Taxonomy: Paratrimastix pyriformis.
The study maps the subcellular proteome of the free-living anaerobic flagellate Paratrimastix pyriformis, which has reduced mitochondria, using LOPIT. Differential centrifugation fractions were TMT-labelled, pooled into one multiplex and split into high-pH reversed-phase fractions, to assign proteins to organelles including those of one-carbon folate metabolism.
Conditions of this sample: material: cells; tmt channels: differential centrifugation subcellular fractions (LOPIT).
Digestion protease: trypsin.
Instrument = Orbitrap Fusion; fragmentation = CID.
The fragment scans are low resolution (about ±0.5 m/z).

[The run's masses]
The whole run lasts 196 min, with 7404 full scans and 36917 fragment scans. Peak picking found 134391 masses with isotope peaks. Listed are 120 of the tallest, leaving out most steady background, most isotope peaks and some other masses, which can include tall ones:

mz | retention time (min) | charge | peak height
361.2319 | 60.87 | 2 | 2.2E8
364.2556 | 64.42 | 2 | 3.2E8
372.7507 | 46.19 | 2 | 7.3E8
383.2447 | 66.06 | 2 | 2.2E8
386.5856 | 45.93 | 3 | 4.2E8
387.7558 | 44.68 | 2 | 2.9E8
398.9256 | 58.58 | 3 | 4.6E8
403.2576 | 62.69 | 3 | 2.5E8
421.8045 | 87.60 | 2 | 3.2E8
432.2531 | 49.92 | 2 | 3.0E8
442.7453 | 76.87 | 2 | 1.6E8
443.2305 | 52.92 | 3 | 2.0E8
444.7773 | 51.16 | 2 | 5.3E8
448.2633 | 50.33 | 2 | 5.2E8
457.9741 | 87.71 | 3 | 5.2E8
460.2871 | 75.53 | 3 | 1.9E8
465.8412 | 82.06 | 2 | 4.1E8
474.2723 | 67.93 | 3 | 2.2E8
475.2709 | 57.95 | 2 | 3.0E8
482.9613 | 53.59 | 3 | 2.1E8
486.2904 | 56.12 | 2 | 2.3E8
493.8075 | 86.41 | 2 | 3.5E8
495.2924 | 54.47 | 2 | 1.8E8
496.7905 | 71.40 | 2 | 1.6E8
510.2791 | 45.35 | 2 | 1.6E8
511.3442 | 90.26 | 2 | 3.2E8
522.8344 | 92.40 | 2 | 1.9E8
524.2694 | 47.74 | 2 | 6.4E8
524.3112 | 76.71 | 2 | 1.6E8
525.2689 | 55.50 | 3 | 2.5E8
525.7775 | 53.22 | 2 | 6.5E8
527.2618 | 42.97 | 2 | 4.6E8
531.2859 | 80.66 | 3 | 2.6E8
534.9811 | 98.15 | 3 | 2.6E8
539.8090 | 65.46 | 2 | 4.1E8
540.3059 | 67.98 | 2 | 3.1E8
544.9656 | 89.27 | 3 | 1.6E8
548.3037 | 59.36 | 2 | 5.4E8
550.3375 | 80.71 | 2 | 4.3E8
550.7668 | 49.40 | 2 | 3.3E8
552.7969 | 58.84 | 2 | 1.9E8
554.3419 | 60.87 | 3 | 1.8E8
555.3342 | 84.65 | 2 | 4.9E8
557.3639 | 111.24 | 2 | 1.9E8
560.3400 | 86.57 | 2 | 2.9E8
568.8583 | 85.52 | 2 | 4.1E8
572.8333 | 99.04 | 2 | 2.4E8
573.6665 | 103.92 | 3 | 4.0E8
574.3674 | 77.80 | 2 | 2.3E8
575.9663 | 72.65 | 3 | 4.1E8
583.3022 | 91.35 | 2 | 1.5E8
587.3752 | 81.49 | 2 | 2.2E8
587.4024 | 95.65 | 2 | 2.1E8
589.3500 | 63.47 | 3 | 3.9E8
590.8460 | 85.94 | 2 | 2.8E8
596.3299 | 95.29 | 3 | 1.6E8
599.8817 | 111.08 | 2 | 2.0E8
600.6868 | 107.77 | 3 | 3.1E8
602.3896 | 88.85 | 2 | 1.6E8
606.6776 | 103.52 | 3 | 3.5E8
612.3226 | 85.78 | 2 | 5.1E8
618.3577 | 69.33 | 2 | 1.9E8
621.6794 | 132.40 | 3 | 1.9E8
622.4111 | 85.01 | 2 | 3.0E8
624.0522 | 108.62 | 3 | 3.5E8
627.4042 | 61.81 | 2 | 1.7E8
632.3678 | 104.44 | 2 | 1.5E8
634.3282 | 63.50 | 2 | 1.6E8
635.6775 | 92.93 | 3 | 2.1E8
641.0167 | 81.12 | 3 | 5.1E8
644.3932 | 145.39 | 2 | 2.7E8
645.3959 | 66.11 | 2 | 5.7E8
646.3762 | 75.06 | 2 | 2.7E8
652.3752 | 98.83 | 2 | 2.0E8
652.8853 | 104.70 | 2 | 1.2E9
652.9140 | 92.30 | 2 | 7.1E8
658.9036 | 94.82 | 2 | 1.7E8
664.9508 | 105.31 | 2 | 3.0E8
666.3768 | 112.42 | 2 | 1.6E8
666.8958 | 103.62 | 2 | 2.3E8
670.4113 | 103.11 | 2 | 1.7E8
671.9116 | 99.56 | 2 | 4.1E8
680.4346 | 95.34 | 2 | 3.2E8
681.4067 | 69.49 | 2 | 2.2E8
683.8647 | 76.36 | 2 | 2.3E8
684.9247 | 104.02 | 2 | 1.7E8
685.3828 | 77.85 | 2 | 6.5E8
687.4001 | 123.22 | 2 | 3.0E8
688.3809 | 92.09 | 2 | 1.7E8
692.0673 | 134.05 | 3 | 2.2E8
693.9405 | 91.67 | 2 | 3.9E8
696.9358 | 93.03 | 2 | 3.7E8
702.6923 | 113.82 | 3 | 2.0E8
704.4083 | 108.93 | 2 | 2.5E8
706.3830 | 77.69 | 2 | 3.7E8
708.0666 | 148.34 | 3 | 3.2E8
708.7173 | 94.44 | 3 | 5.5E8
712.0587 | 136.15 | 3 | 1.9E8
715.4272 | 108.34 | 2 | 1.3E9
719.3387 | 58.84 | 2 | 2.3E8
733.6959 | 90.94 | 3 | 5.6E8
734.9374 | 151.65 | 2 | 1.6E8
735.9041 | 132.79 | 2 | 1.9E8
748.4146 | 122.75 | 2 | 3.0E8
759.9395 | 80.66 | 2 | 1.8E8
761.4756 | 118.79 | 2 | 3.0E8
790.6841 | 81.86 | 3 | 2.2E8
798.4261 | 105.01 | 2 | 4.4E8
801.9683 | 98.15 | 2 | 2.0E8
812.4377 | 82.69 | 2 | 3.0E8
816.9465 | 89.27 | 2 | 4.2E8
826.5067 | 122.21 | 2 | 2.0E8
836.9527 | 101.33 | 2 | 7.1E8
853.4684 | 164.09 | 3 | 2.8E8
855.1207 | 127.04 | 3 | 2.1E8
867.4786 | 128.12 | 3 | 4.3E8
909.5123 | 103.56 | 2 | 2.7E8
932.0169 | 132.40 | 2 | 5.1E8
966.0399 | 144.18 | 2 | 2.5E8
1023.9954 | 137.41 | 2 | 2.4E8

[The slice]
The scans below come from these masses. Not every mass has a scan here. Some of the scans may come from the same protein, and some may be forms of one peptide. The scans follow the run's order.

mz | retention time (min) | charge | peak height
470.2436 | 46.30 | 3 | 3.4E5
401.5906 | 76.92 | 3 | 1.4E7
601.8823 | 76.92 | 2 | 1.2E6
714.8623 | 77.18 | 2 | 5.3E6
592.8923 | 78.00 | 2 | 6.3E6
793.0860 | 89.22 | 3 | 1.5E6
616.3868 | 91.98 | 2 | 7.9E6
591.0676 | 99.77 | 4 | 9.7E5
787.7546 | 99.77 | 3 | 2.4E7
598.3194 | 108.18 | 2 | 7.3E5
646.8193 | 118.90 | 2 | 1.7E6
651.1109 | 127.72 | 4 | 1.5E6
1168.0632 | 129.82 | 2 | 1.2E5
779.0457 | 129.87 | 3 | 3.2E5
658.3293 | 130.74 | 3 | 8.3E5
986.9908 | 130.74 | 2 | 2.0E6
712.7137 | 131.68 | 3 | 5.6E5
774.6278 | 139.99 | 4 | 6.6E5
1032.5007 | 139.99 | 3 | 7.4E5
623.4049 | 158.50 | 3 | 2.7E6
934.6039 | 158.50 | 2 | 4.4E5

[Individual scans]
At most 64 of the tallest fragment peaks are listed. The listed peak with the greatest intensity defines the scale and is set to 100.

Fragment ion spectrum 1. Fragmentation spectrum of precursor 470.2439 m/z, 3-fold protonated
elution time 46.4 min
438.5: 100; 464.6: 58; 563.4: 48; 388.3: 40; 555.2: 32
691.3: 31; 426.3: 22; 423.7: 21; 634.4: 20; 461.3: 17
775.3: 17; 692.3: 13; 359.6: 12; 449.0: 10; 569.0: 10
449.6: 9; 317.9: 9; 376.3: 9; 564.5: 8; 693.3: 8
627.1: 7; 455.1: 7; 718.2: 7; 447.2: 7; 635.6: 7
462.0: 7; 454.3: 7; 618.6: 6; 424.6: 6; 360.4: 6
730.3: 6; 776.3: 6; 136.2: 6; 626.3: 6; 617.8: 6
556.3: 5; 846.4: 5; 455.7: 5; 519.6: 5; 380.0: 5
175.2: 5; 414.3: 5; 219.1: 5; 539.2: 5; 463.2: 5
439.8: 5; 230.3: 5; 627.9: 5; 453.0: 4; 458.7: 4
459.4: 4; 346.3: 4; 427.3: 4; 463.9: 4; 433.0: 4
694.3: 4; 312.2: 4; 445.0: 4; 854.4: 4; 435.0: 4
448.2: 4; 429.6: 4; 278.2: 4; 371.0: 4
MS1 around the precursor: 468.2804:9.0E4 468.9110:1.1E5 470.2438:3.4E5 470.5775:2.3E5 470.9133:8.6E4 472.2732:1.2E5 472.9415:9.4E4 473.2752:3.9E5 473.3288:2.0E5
Best match: [TMT6plex]-AYVAGYENHR
How sure: firm
From: Tandem-95 repeat protein (PAPYR_5670, A0ABQ8UGV0)
Identified fragments:
175.2	y1
312.2	y2
426.3	y3
555.2	y4
718.2	y5
359.6	y5^2
775.3	y6
388.3	y6^2
846.4	y7
423.7	y7^2
563.4	b3
634.4	b4
317.9	b4^2
691.3	b5
854.4	b6
464.6	prec-H2O^3
427.3	y3 iso1
556.3	y4 iso1
564.5	b3 iso1
635.6	b4 iso1
692.3	b5 iso1
776.3	y6 iso1

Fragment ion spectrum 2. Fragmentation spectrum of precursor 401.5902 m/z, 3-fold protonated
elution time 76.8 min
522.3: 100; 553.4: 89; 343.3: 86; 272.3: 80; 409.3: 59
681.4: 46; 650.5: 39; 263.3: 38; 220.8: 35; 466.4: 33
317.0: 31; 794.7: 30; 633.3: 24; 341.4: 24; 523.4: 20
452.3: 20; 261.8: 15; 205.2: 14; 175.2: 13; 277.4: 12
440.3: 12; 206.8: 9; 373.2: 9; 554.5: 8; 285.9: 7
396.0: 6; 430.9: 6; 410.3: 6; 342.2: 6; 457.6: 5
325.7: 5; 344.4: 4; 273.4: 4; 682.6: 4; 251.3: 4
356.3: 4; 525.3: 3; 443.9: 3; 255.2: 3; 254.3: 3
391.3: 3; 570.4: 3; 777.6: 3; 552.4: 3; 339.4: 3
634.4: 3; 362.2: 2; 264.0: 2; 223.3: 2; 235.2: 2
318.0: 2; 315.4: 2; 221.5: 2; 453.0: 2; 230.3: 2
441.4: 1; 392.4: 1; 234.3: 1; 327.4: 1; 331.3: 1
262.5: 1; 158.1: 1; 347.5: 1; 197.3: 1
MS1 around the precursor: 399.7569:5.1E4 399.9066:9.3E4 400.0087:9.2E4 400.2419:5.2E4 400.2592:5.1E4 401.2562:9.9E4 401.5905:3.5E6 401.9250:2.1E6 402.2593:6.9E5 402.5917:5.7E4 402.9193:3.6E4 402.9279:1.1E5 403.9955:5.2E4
Best match: [TMT6plex]-LPIQLHPR
How sure: firm
From: Fe-hydrogenase (PAPYR_8158, A0ABQ8UGQ1)
Identified fragments:
175.2	y1
272.3	y2
409.3	y3
205.2	y3^2
522.3	y4
261.8	y4^2
650.5	y5
325.7	y5^2
430.9	y7^2
343.3	b1
440.3	b2
553.4	b3
277.4	b3^2
681.4	b4
341.4	b4^2
794.7	b5
466.4	b6^2
254.3	y2-H2O
391.3	y3-H2O
315.4	a1
410.3	y3 iso1
441.4	b2 iso1
523.4	y4 iso1
554.5	b3 iso1

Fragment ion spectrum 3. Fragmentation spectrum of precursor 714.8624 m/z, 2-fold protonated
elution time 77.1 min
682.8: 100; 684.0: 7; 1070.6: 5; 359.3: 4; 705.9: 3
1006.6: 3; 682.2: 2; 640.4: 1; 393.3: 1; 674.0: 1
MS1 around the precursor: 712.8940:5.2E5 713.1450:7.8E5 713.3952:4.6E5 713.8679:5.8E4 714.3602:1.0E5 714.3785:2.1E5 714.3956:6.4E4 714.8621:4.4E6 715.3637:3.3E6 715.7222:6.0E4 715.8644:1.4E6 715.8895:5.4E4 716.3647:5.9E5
Best match: [TMT6plex]-YVQM[Oxidation]GMDIAR
How sure: speculative
Close rivals: [TMT6plex]-YVQMGM[Oxidation]DIAR - speculative
These differ only in where the modification sits.
From: Reticulon domain-containing protein (PAPYR_5710, A0ABQ8UGZ4), if the peptide is right
Identified fragments (top candidate):
359.3	y3
393.3	b1
1070.6	b7
705.9	prec-H2O^2

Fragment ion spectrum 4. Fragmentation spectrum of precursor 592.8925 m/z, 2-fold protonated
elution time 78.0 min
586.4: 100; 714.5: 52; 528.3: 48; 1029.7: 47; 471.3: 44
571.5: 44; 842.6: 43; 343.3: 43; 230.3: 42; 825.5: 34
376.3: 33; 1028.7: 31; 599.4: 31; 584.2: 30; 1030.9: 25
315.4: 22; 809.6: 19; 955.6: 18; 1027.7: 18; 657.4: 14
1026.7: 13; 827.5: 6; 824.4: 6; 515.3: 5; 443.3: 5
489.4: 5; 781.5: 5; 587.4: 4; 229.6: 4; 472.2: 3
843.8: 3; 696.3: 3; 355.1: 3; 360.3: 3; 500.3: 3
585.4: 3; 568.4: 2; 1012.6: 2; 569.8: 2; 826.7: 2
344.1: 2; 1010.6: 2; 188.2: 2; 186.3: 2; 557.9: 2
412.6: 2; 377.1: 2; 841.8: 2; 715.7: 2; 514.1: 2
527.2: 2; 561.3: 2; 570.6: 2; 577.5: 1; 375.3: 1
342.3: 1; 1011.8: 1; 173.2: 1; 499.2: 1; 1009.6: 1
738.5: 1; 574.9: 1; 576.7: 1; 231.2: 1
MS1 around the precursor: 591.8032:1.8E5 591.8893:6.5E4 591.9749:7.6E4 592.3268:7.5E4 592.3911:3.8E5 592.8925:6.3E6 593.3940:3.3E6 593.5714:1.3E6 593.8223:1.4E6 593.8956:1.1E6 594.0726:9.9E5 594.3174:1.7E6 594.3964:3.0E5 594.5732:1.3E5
Best match: [TMT6plex]-LQGAPLK[TMT6plex]
How sure: firm
From: Uridine kinase (PAPYR_9417, A0ABQ8UFN3)
Identified fragments:
376.3	y1
489.4	y2
586.4	y3
657.4	y4
714.5	y5
842.6	y6
343.3	b1
471.3	b2
528.3	b3
599.4	b4
809.6	b6
568.4	y3-H2O
315.4	a1
443.3	a2
500.3	a3
781.5	a6
584.2	prec-H2O^2
377.1	y1 iso1
472.2	b2 iso1
587.4	y3 iso1

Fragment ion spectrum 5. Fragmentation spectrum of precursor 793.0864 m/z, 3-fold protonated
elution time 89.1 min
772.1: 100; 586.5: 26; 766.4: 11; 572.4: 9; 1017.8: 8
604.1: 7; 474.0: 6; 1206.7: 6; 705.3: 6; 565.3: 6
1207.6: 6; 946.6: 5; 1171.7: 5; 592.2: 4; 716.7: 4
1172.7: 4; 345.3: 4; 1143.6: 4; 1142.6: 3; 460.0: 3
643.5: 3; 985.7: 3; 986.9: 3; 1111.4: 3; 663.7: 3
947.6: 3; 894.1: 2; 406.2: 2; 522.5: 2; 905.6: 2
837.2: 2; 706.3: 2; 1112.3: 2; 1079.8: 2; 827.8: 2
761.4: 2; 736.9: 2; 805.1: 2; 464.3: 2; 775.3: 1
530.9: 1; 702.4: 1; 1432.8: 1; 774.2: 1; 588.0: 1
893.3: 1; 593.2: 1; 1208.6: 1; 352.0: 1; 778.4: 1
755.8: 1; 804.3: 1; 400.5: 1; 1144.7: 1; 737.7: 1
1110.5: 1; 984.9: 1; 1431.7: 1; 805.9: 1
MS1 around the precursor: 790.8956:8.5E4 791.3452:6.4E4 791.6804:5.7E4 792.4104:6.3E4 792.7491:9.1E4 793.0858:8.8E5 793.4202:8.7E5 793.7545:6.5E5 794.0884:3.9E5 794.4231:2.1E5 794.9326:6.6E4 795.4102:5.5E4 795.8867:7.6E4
Best match: [TMT6plex]-DK[TMT6plex]PFPQPGM[Oxidation]TVIGEAC[Carbamidomethyl]R
How sure: firm
From: Fe-hydrogenase (PAPYR_8158, A0ABQ8UGQ1)
Identified fragments:
406.2	y3
592.2	y5
705.3	y6
905.6	y8
1206.7	y11
604.1	y11^2
1431.7	y13
345.3	b1
946.6	b4
474.0	b4^2
522.5	b5^2
1171.7	b6
586.5	b6^2
663.7	b8^2
837.2	b11^2
593.2	y5 iso1
706.3	y6 iso1
947.6	b4 iso1
1172.7	b6 iso1
1207.6	y11 iso1

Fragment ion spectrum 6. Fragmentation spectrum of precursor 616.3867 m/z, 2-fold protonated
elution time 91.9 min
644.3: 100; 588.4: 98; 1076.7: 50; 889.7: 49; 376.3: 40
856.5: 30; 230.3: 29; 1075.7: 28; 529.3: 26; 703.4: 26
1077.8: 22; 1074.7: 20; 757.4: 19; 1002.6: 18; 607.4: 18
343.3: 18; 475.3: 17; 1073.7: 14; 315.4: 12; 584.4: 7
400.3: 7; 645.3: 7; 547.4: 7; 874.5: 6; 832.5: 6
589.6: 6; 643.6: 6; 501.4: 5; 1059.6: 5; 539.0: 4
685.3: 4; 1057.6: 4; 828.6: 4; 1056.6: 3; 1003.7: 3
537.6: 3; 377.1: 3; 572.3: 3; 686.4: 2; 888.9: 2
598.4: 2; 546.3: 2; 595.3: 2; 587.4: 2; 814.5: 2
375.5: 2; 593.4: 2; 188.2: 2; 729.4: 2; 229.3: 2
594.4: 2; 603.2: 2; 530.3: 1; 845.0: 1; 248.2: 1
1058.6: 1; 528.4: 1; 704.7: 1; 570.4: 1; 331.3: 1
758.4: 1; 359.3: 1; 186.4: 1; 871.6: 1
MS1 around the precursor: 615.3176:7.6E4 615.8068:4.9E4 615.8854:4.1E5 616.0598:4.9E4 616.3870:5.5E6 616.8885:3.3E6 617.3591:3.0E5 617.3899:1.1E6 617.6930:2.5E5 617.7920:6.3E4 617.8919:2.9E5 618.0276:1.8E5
Best match: [TMT6plex]-LGEDLVK[TMT6plex]
How sure: firm
From: Uridine kinase (PAPYR_9417, A0ABQ8UFN3)
Identified fragments:
376.3	y1
475.3	y2
588.4	y3
703.4	y4
832.5	y5
889.7	y6
343.3	b1
400.3	b2
529.3	b3
644.3	b4
757.4	b5
856.5	b6
315.4	a1
501.4	a3
828.6	a6
607.4	prec-H2O^2
530.3	b3 iso1
589.6	y3 iso1
645.3	b4 iso1
758.4	b5 iso1

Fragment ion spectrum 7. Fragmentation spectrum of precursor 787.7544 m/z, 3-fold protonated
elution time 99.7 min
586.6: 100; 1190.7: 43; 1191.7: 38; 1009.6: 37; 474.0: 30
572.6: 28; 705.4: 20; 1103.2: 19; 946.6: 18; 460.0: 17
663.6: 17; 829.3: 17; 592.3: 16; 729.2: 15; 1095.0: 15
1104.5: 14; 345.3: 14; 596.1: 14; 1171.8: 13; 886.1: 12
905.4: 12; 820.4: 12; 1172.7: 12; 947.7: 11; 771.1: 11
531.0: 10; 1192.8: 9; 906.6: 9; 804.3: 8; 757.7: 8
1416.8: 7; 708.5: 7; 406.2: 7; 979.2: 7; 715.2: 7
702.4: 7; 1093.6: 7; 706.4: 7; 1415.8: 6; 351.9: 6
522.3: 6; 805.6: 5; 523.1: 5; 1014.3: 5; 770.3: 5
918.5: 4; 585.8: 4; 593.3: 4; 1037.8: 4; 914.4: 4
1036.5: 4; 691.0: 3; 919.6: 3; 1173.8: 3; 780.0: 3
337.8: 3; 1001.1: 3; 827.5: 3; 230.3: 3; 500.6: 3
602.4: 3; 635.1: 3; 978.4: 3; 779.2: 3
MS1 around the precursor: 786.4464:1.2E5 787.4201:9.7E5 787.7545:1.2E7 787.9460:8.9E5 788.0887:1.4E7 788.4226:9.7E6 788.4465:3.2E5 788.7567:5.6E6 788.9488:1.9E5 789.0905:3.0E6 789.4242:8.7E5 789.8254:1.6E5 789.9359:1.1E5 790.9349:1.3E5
Compared with scan 5, this peptide measures about 16.00 Da lighter. The peaks in common include that scan's b4^2, b5^2, b6, b6^2, b8^2, y3, y5 and y6. Moved by the same mass, divided by the ion's charge: that scan's b11^2 to 829.3, y11 to 1190.7, y11^2 to 596.1, y13 to 1415.8.
Best match: [TMT6plex]-DK[TMT6plex]PFPQPGMTVIGEAC[Carbamidomethyl]R
How sure: firm
From: Fe-hydrogenase (PAPYR_8158, A0ABQ8UGQ1)
Identified fragments:
406.2	y3
592.3	y5
705.4	y6
804.3	y7
1036.5	y9
1093.6	y10
1190.7	y11
596.1	y11^2
1415.8	y13
708.5	y13^2
345.3	b1
702.4	b2
351.9	b2^2
946.6	b4
474.0	b4^2
522.3	b5^2
1171.8	b6
586.6	b6^2
635.1	b7^2
663.6	b8^2
729.2	b9^2
829.3	b11^2
914.4	b13^2
1014.3	b15^2
820.4	b11-H2O^2 or b11-NH3^2
905.4	y8 or b13-H2O^2
593.3	y5 iso1
706.4	y6 iso1
947.7	b4 iso1
1172.7	b6 iso1
1191.7	y11 iso1

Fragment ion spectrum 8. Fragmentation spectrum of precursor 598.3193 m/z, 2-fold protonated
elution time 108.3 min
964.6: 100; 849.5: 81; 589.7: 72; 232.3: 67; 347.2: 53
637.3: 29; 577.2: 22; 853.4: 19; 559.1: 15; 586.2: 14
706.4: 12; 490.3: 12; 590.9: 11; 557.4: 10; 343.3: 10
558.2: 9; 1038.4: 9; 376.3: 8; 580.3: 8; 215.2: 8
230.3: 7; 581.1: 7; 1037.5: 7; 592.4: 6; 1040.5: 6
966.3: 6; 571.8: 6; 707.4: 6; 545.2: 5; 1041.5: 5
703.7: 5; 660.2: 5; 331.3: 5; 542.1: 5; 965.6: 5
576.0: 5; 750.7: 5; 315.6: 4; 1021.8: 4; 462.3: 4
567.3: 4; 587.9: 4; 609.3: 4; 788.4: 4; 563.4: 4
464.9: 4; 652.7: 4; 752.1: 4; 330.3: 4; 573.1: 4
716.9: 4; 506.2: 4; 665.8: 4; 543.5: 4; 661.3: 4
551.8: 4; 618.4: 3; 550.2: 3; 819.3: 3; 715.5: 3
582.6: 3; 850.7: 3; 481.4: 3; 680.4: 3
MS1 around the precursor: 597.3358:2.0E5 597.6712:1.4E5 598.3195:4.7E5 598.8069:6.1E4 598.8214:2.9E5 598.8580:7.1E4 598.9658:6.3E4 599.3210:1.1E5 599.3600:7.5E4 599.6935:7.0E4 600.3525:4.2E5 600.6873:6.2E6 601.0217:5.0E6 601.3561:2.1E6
Best match: [TMT6plex]-LFFPDDGR
How sure: firm
From: Tandem-95 repeat protein (PAPYR_5670, A0ABQ8UGV0)
Identified fragments:
232.3	y2
347.2	y3
559.1	y5
706.4	y6
853.4	y7
343.3	b1
490.3	b2
637.3	b3
849.5	b5
964.6	b6
215.2	y2-NH3
589.7	prec-H2O^2
707.4	y6 iso1
965.6	b6 iso1

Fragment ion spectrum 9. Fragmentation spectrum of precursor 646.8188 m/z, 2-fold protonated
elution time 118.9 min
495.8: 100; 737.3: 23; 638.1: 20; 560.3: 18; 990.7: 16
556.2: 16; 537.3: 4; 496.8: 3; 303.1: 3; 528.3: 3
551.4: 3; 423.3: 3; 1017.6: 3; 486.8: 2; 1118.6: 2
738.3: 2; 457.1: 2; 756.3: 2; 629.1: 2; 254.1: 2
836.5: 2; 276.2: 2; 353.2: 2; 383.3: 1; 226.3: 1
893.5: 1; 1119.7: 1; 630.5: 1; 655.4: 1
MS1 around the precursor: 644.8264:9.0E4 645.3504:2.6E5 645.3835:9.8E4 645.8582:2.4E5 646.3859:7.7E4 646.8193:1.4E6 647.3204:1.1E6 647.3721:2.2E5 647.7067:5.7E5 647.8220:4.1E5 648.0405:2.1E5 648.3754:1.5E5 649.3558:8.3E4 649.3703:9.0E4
Best match: [Acetyl]-MEPGVVTNFTR
How sure: firm
From: Fe-hydrogenase (PAPYR_8158, A0ABQ8UGQ1)
Identified fragments:
276.2	y2
423.3	y3
537.3	y4
737.3	y6
990.7	y9
495.8	y9^2
560.3	y10^2
303.1	b2
457.1	b4
556.2	b5
655.4	b6
756.3	b7
1017.6	b9
1118.6	b10
486.8	y9-H2O^2
551.4	y10-H2O^2
528.3	a5
638.1	prec-H2O^2

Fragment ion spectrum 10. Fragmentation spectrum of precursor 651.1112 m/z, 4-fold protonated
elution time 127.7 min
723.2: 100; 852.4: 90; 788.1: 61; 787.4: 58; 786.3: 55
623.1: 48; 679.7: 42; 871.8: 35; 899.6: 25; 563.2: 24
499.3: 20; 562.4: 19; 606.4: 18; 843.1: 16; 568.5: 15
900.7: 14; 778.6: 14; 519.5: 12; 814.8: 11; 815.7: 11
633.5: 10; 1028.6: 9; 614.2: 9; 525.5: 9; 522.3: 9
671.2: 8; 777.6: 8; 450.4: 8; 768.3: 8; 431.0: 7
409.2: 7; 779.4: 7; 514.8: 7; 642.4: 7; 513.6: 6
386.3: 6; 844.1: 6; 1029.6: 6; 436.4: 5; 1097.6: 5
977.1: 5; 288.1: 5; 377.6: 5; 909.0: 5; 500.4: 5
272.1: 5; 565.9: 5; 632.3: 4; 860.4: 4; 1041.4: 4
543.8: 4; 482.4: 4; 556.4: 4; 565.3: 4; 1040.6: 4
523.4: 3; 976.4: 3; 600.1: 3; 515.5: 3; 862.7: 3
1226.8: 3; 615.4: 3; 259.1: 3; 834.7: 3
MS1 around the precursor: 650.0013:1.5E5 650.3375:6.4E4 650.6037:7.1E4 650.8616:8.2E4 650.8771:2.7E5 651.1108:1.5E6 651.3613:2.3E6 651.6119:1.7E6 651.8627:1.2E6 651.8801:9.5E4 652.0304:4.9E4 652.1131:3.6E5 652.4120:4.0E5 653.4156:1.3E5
Compared with scan 2, this peptide measures about 1398.67 Da heavier. The peaks in common include scan 2's y2, y3, y4 and y7^2. Moved by the same mass, divided by the ion's charge: that scan's b4^2 to 1040.6 (b17^2 here).
Best match: [TMT6plex]-GVLN[Deamidated]GDIEESIDRLPIQLHPR
How sure: good
From: Fe-hydrogenase (PAPYR_8158, A0ABQ8UGQ1)
Identified fragments:
272.1	y2
409.2	y3
522.3	y4
860.4	y7
431.0	y7^2
723.2	y12^2
787.4	y13^2
525.5	y13^3
852.4	y14^2
568.5	y14^3
606.4	y15^3
386.3	b2
499.3	b3
786.3	b6
899.6	b7
450.4	b7^2
1028.6	b8
814.8	b13^2
871.8	b14^2
1040.6	b17^2
777.6	b19^3
632.3	y5-H2O
633.5	y5-NH3
778.6	y13-H2O^2
519.5	y13-H2O^3
843.1	y14-H2O^2
259.1	a1
623.1	y10^2 or b10^2
671.2	b5 or y11-NH3^2
679.7	y11^2 or b11^2
500.4	b3 iso1
523.4	y4 iso1
900.7	b7 iso1
1029.6	b8 iso1

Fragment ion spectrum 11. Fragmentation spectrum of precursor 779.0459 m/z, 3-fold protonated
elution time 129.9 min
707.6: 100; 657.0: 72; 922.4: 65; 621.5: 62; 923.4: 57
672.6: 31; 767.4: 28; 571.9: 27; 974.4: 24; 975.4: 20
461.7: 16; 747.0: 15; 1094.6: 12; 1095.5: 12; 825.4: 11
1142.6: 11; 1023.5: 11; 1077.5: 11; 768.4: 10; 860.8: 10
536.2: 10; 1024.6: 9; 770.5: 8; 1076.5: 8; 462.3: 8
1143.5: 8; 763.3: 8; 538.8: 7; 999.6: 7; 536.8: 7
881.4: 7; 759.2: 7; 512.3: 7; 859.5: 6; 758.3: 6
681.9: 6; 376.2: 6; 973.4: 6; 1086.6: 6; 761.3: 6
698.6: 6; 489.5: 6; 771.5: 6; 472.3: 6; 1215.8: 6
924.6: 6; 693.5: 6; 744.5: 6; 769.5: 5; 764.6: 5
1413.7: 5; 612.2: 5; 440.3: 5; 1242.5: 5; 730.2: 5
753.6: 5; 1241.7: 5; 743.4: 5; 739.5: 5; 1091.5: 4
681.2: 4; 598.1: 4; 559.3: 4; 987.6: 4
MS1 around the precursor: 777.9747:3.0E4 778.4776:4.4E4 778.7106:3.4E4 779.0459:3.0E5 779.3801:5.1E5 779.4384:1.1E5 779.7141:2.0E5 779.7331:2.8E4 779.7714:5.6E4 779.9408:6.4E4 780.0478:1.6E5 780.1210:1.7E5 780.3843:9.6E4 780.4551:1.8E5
Best match: [TMT6plex]-AENEWDPAVATPGPDFSFR
How sure: good
From: Tandem-95 repeat protein (PAPYR_5670, A0ABQ8UGV0)
Identified fragments:
768.4	y6
825.4	y7
922.4	y8
461.7	y8^2
1023.5	y9
512.3	y9^2
1094.6	y10
859.5	b5
974.4	b6
536.2	b7^2
1142.6	b8
571.9	b8^2
1241.7	b9
621.5	b9^2
657.0	b10^2
1413.7	b11
707.6	b11^2
1076.5	y10-H2O
1077.5	y10-NH3
672.6	y13-H2O^2
747.0	b12-H2O^2
769.5	y6 iso1
1143.5	b8 iso1

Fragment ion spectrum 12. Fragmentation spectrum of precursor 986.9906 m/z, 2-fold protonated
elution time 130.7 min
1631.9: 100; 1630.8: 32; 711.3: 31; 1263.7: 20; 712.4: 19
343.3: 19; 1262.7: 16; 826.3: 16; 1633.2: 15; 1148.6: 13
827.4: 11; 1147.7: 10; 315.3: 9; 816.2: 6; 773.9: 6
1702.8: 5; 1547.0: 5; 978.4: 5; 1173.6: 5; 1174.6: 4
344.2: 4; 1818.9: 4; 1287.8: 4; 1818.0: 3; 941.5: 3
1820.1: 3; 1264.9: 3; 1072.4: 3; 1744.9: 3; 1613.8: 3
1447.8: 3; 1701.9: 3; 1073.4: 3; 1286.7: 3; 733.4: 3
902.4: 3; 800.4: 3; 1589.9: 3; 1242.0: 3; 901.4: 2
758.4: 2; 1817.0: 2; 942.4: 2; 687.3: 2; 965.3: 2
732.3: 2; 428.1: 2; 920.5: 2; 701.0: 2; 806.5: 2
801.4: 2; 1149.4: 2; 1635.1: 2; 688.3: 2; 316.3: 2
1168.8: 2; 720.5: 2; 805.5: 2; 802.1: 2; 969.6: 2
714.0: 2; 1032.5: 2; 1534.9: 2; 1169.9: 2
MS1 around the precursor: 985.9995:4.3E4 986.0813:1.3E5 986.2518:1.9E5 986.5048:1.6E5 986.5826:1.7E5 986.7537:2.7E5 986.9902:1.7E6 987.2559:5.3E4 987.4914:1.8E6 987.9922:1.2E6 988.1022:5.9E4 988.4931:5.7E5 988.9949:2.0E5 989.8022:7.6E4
Best match: [TMT6plex]-IPSC[Carbamidomethyl]LTMDDYYLPR
How sure: firm
From: Uridine kinase (PAPYR_9417, A0ABQ8UFN3)
Identified fragments:
711.3	y5
826.3	y6
941.5	y7
1072.4	y8
1173.6	y9
1286.7	y10
1630.8	y13
816.2	y13^2
343.3	b1
800.4	b5
901.4	b6
1147.7	b8
1262.7	b9
1701.9	b12
1613.8	y13-NH3
315.3	a1
942.4	y7 iso1

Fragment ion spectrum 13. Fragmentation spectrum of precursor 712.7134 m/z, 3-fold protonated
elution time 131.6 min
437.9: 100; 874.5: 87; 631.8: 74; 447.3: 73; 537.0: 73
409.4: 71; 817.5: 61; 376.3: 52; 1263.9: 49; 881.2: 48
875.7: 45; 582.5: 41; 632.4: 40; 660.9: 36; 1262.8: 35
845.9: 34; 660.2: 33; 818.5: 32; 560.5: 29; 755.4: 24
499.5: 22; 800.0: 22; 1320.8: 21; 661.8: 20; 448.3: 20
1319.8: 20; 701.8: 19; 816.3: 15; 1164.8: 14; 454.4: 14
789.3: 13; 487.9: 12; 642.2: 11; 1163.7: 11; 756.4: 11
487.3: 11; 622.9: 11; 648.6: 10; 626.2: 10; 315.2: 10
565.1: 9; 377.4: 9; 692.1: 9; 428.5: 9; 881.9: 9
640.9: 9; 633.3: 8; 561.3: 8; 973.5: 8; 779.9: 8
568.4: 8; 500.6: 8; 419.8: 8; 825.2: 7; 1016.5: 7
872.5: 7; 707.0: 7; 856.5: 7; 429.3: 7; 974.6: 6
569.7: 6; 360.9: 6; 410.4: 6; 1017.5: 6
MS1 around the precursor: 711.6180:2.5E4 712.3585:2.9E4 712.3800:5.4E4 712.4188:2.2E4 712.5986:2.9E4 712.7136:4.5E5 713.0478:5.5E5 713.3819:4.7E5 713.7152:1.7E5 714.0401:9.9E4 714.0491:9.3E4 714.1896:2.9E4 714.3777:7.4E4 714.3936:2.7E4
Best match: [TMT6plex]-DPEALTC[Carbamidomethyl]FVGPC[Carbamidomethyl]LAK[TMT6plex]
How sure: firm
From: Fe-hydrogenase (PAPYR_8158, A0ABQ8UGQ1)
Identified fragments:
376.3	y1
447.3	y2
560.5	y3
360.9	y4^2
817.5	y5
409.4	y5^2
874.5	y6
437.9	y6^2
973.5	y7
487.3	y7^2
640.9	y9^2
642.2	b4
755.4	b5
1016.5	b7
1163.7	b8
582.5	b8^2
1262.8	b9
631.8	b9^2
1319.8	b10
660.2	b10^2
789.3	b12^2
881.2	b14^2
622.9	b9-H2O^2
779.9	b12-H2O^2
707.0	prec-H2O^3
377.4	y1 iso1
448.3	y2 iso1
561.3	y3 iso1
756.4	b5 iso1
818.5	y5 iso1
1017.5	b7 iso1

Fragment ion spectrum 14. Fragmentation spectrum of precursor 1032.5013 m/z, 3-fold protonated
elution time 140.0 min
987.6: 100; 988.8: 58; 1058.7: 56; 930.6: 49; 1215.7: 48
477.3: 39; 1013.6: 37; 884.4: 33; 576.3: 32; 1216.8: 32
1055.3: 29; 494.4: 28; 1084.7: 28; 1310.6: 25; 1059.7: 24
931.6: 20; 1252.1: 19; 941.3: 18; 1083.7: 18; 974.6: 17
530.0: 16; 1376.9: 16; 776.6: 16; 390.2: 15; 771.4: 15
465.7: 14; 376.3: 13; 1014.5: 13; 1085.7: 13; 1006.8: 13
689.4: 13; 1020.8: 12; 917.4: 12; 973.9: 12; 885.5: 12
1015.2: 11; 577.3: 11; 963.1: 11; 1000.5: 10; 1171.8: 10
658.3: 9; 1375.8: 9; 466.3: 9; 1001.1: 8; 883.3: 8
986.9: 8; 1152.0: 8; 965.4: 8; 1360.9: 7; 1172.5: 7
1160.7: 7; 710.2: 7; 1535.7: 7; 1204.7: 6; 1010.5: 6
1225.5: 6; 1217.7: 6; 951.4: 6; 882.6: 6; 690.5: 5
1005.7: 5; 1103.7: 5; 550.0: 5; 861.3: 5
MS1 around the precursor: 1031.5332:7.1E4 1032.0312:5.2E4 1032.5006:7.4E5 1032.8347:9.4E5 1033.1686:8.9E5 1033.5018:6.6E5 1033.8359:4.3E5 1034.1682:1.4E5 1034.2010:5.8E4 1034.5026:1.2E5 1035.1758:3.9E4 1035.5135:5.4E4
Best match: [TMT6plex]-C[Carbamidomethyl]PGNLLEAMC[Carbamidomethyl]C[Carbamidomethyl]DGGC[Carbamidomethyl]IAGPGSIVTK[TMT6plex]
How sure: firm
From: Fe-hydrogenase (PAPYR_8158, A0ABQ8UGQ1)
Identified fragments:
376.3	y1
477.3	y2
576.3	y3
689.4	y4
776.6	y5
930.6	y7
987.6	y8
494.4	y8^2
1058.7	y9
530.0	y9^2
1171.8	y10
861.3	y15^2
941.3	y16^2
1006.8	y17^2
390.2	b1
658.3	b4
771.4	b5
884.4	b6
1013.6	b7
1084.7	b8
1215.7	b9
1375.8	b10
1535.7	b11
963.1	b15^2
1055.3	b17^2
1083.7	b18^2
1160.7	b20^2
1360.9	b24^2
1010.5	b16-H2O^2
577.3	y3 iso1
690.5	y4 iso1
885.5	b6 iso1
931.6	y7 iso1
988.8	y8 iso1
1014.5	b7 iso1
1059.7	y9 iso1
1085.7	b8 iso1
1216.8	b9 iso1

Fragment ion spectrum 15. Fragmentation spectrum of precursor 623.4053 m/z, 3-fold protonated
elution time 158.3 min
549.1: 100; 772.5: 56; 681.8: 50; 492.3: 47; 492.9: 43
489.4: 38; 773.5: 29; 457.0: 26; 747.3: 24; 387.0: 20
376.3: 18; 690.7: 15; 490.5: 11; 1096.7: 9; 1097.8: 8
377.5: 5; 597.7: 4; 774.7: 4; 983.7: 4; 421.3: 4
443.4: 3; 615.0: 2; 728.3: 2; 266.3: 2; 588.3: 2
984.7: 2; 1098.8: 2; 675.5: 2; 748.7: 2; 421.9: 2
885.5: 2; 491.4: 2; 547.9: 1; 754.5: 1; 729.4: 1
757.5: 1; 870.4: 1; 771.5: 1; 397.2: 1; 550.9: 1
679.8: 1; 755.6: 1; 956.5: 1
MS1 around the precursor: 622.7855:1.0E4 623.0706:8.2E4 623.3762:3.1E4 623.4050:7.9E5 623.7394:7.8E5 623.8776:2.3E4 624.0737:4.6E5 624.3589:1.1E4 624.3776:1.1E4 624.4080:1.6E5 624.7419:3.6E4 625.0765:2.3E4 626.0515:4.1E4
Best match: [TMT6plex]-GVATAVLAALPSVLK[TMT6plex]
How sure: firm
From: Fe-hydrogenase (PAPYR_8158, A0ABQ8UGQ1)
Identified fragments:
376.3	y1
489.4	y2
772.5	y5
387.0	y5^2
443.4	y6^2
728.3	b6
421.3	b7^2
457.0	b8^2
983.7	b9
492.3	b9^2
1096.7	b10
549.1	b10^2
597.7	b11^2
690.7	b13^2
747.3	b14^2
681.8	b13-H2O^2
490.5	y2 iso1
729.4	b6 iso1
773.5	y5 iso1
984.7	b9 iso1
1097.8	b10 iso1

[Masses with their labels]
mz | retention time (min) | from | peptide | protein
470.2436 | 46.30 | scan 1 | [TMT6plex]-AYVAGYENHR | Tandem-95 repeat protein (A0ABQ8UGV0)
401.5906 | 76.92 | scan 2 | [TMT6plex]-LPIQLHPR | Fe-hydrogenase (A0ABQ8UGQ1)
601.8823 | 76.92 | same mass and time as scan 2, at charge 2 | [TMT6plex]-LPIQLHPR | Fe-hydrogenase (A0ABQ8UGQ1)
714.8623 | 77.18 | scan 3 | [TMT6plex]-YVQM[Oxidation]GMDIAR (only a guess) | Reticulon domain-containing protein (A0ABQ8UGZ4), if the peptide is right
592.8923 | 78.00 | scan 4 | [TMT6plex]-LQGAPLK[TMT6plex] | Uridine kinase (A0ABQ8UFN3)
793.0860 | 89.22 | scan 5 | [TMT6plex]-DK[TMT6plex]PFPQPGM[Oxidation]TVIGEAC[Carbamidomethyl]R | Fe-hydrogenase (A0ABQ8UGQ1)
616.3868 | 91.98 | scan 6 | [TMT6plex]-LGEDLVK[TMT6plex] | Uridine kinase (A0ABQ8UFN3)
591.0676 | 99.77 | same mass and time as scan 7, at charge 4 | [TMT6plex]-DK[TMT6plex]PFPQPGMTVIGEAC[Carbamidomethyl]R | Fe-hydrogenase (A0ABQ8UGQ1)
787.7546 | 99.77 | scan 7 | [TMT6plex]-DK[TMT6plex]PFPQPGMTVIGEAC[Carbamidomethyl]R | Fe-hydrogenase (A0ABQ8UGQ1)
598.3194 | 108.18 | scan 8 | [TMT6plex]-LFFPDDGR | Tandem-95 repeat protein (A0ABQ8UGV0)
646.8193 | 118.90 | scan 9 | [Acetyl]-MEPGVVTNFTR | Fe-hydrogenase (A0ABQ8UGQ1)
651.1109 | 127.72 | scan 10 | [TMT6plex]-GVLN[Deamidated]GDIEESIDRLPIQLHPR | Fe-hydrogenase (A0ABQ8UGQ1)
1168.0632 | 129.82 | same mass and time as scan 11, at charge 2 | [TMT6plex]-AENEWDPAVATPGPDFSFR | Tandem-95 repeat protein (A0ABQ8UGV0)
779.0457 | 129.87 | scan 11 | [TMT6plex]-AENEWDPAVATPGPDFSFR | Tandem-95 repeat protein (A0ABQ8UGV0)
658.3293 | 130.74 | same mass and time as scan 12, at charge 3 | [TMT6plex]-IPSC[Carbamidomethyl]LTMDDYYLPR | Uridine kinase (A0ABQ8UFN3)
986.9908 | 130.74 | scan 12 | [TMT6plex]-IPSC[Carbamidomethyl]LTMDDYYLPR | Uridine kinase (A0ABQ8UFN3)
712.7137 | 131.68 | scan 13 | [TMT6plex]-DPEALTC[Carbamidomethyl]FVGPC[Carbamidomethyl]LAK[TMT6plex] | Fe-hydrogenase (A0ABQ8UGQ1)
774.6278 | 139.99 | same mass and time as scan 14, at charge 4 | [TMT6plex]-C[Carbamidomethyl]PGNLLEAMC[Carbamidomethyl]C[Carbamidomethyl]DGGC[Carbamidomethyl]IAGPGSIVTK[TMT6plex] | Fe-hydrogenase (A0ABQ8UGQ1)
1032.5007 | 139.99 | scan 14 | [TMT6plex]-C[Carbamidomethyl]PGNLLEAMC[Carbamidomethyl]C[Carbamidomethyl]DGGC[Carbamidomethyl]IAGPGSIVTK[TMT6plex] | Fe-hydrogenase (A0ABQ8UGQ1)
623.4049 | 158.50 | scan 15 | [TMT6plex]-GVATAVLAALPSVLK[TMT6plex] | Fe-hydrogenase (A0ABQ8UGQ1)
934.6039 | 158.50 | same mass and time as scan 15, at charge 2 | [TMT6plex]-GVATAVLAALPSVLK[TMT6plex] | Fe-hydrogenase (A0ABQ8UGQ1)

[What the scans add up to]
- Scans 1, 8 and 11: 3 peptides of Tandem-95 repeat protein (PAPYR_5670, A0ABQ8UGV0). These scans cover residues 11-29, 138-147 and 636-643 of its 1789 residues.
- Scans 2, 5, 7, 9, 10, 13, 14 and 15: 7 peptides of Fe-hydrogenase (PAPYR_8158, A0ABQ8UGQ1). These scans cover residues 1-11, 23-43, 93-109, 335-349, 408-422 and 492-516 of its 592 residues.
- Scans 4, 6 and 12: 3 peptides of Uridine kinase (PAPYR_9417, A0ABQ8UFN3). These scans cover residues 346-359, 383-389 and 409-415 of its 615 residues.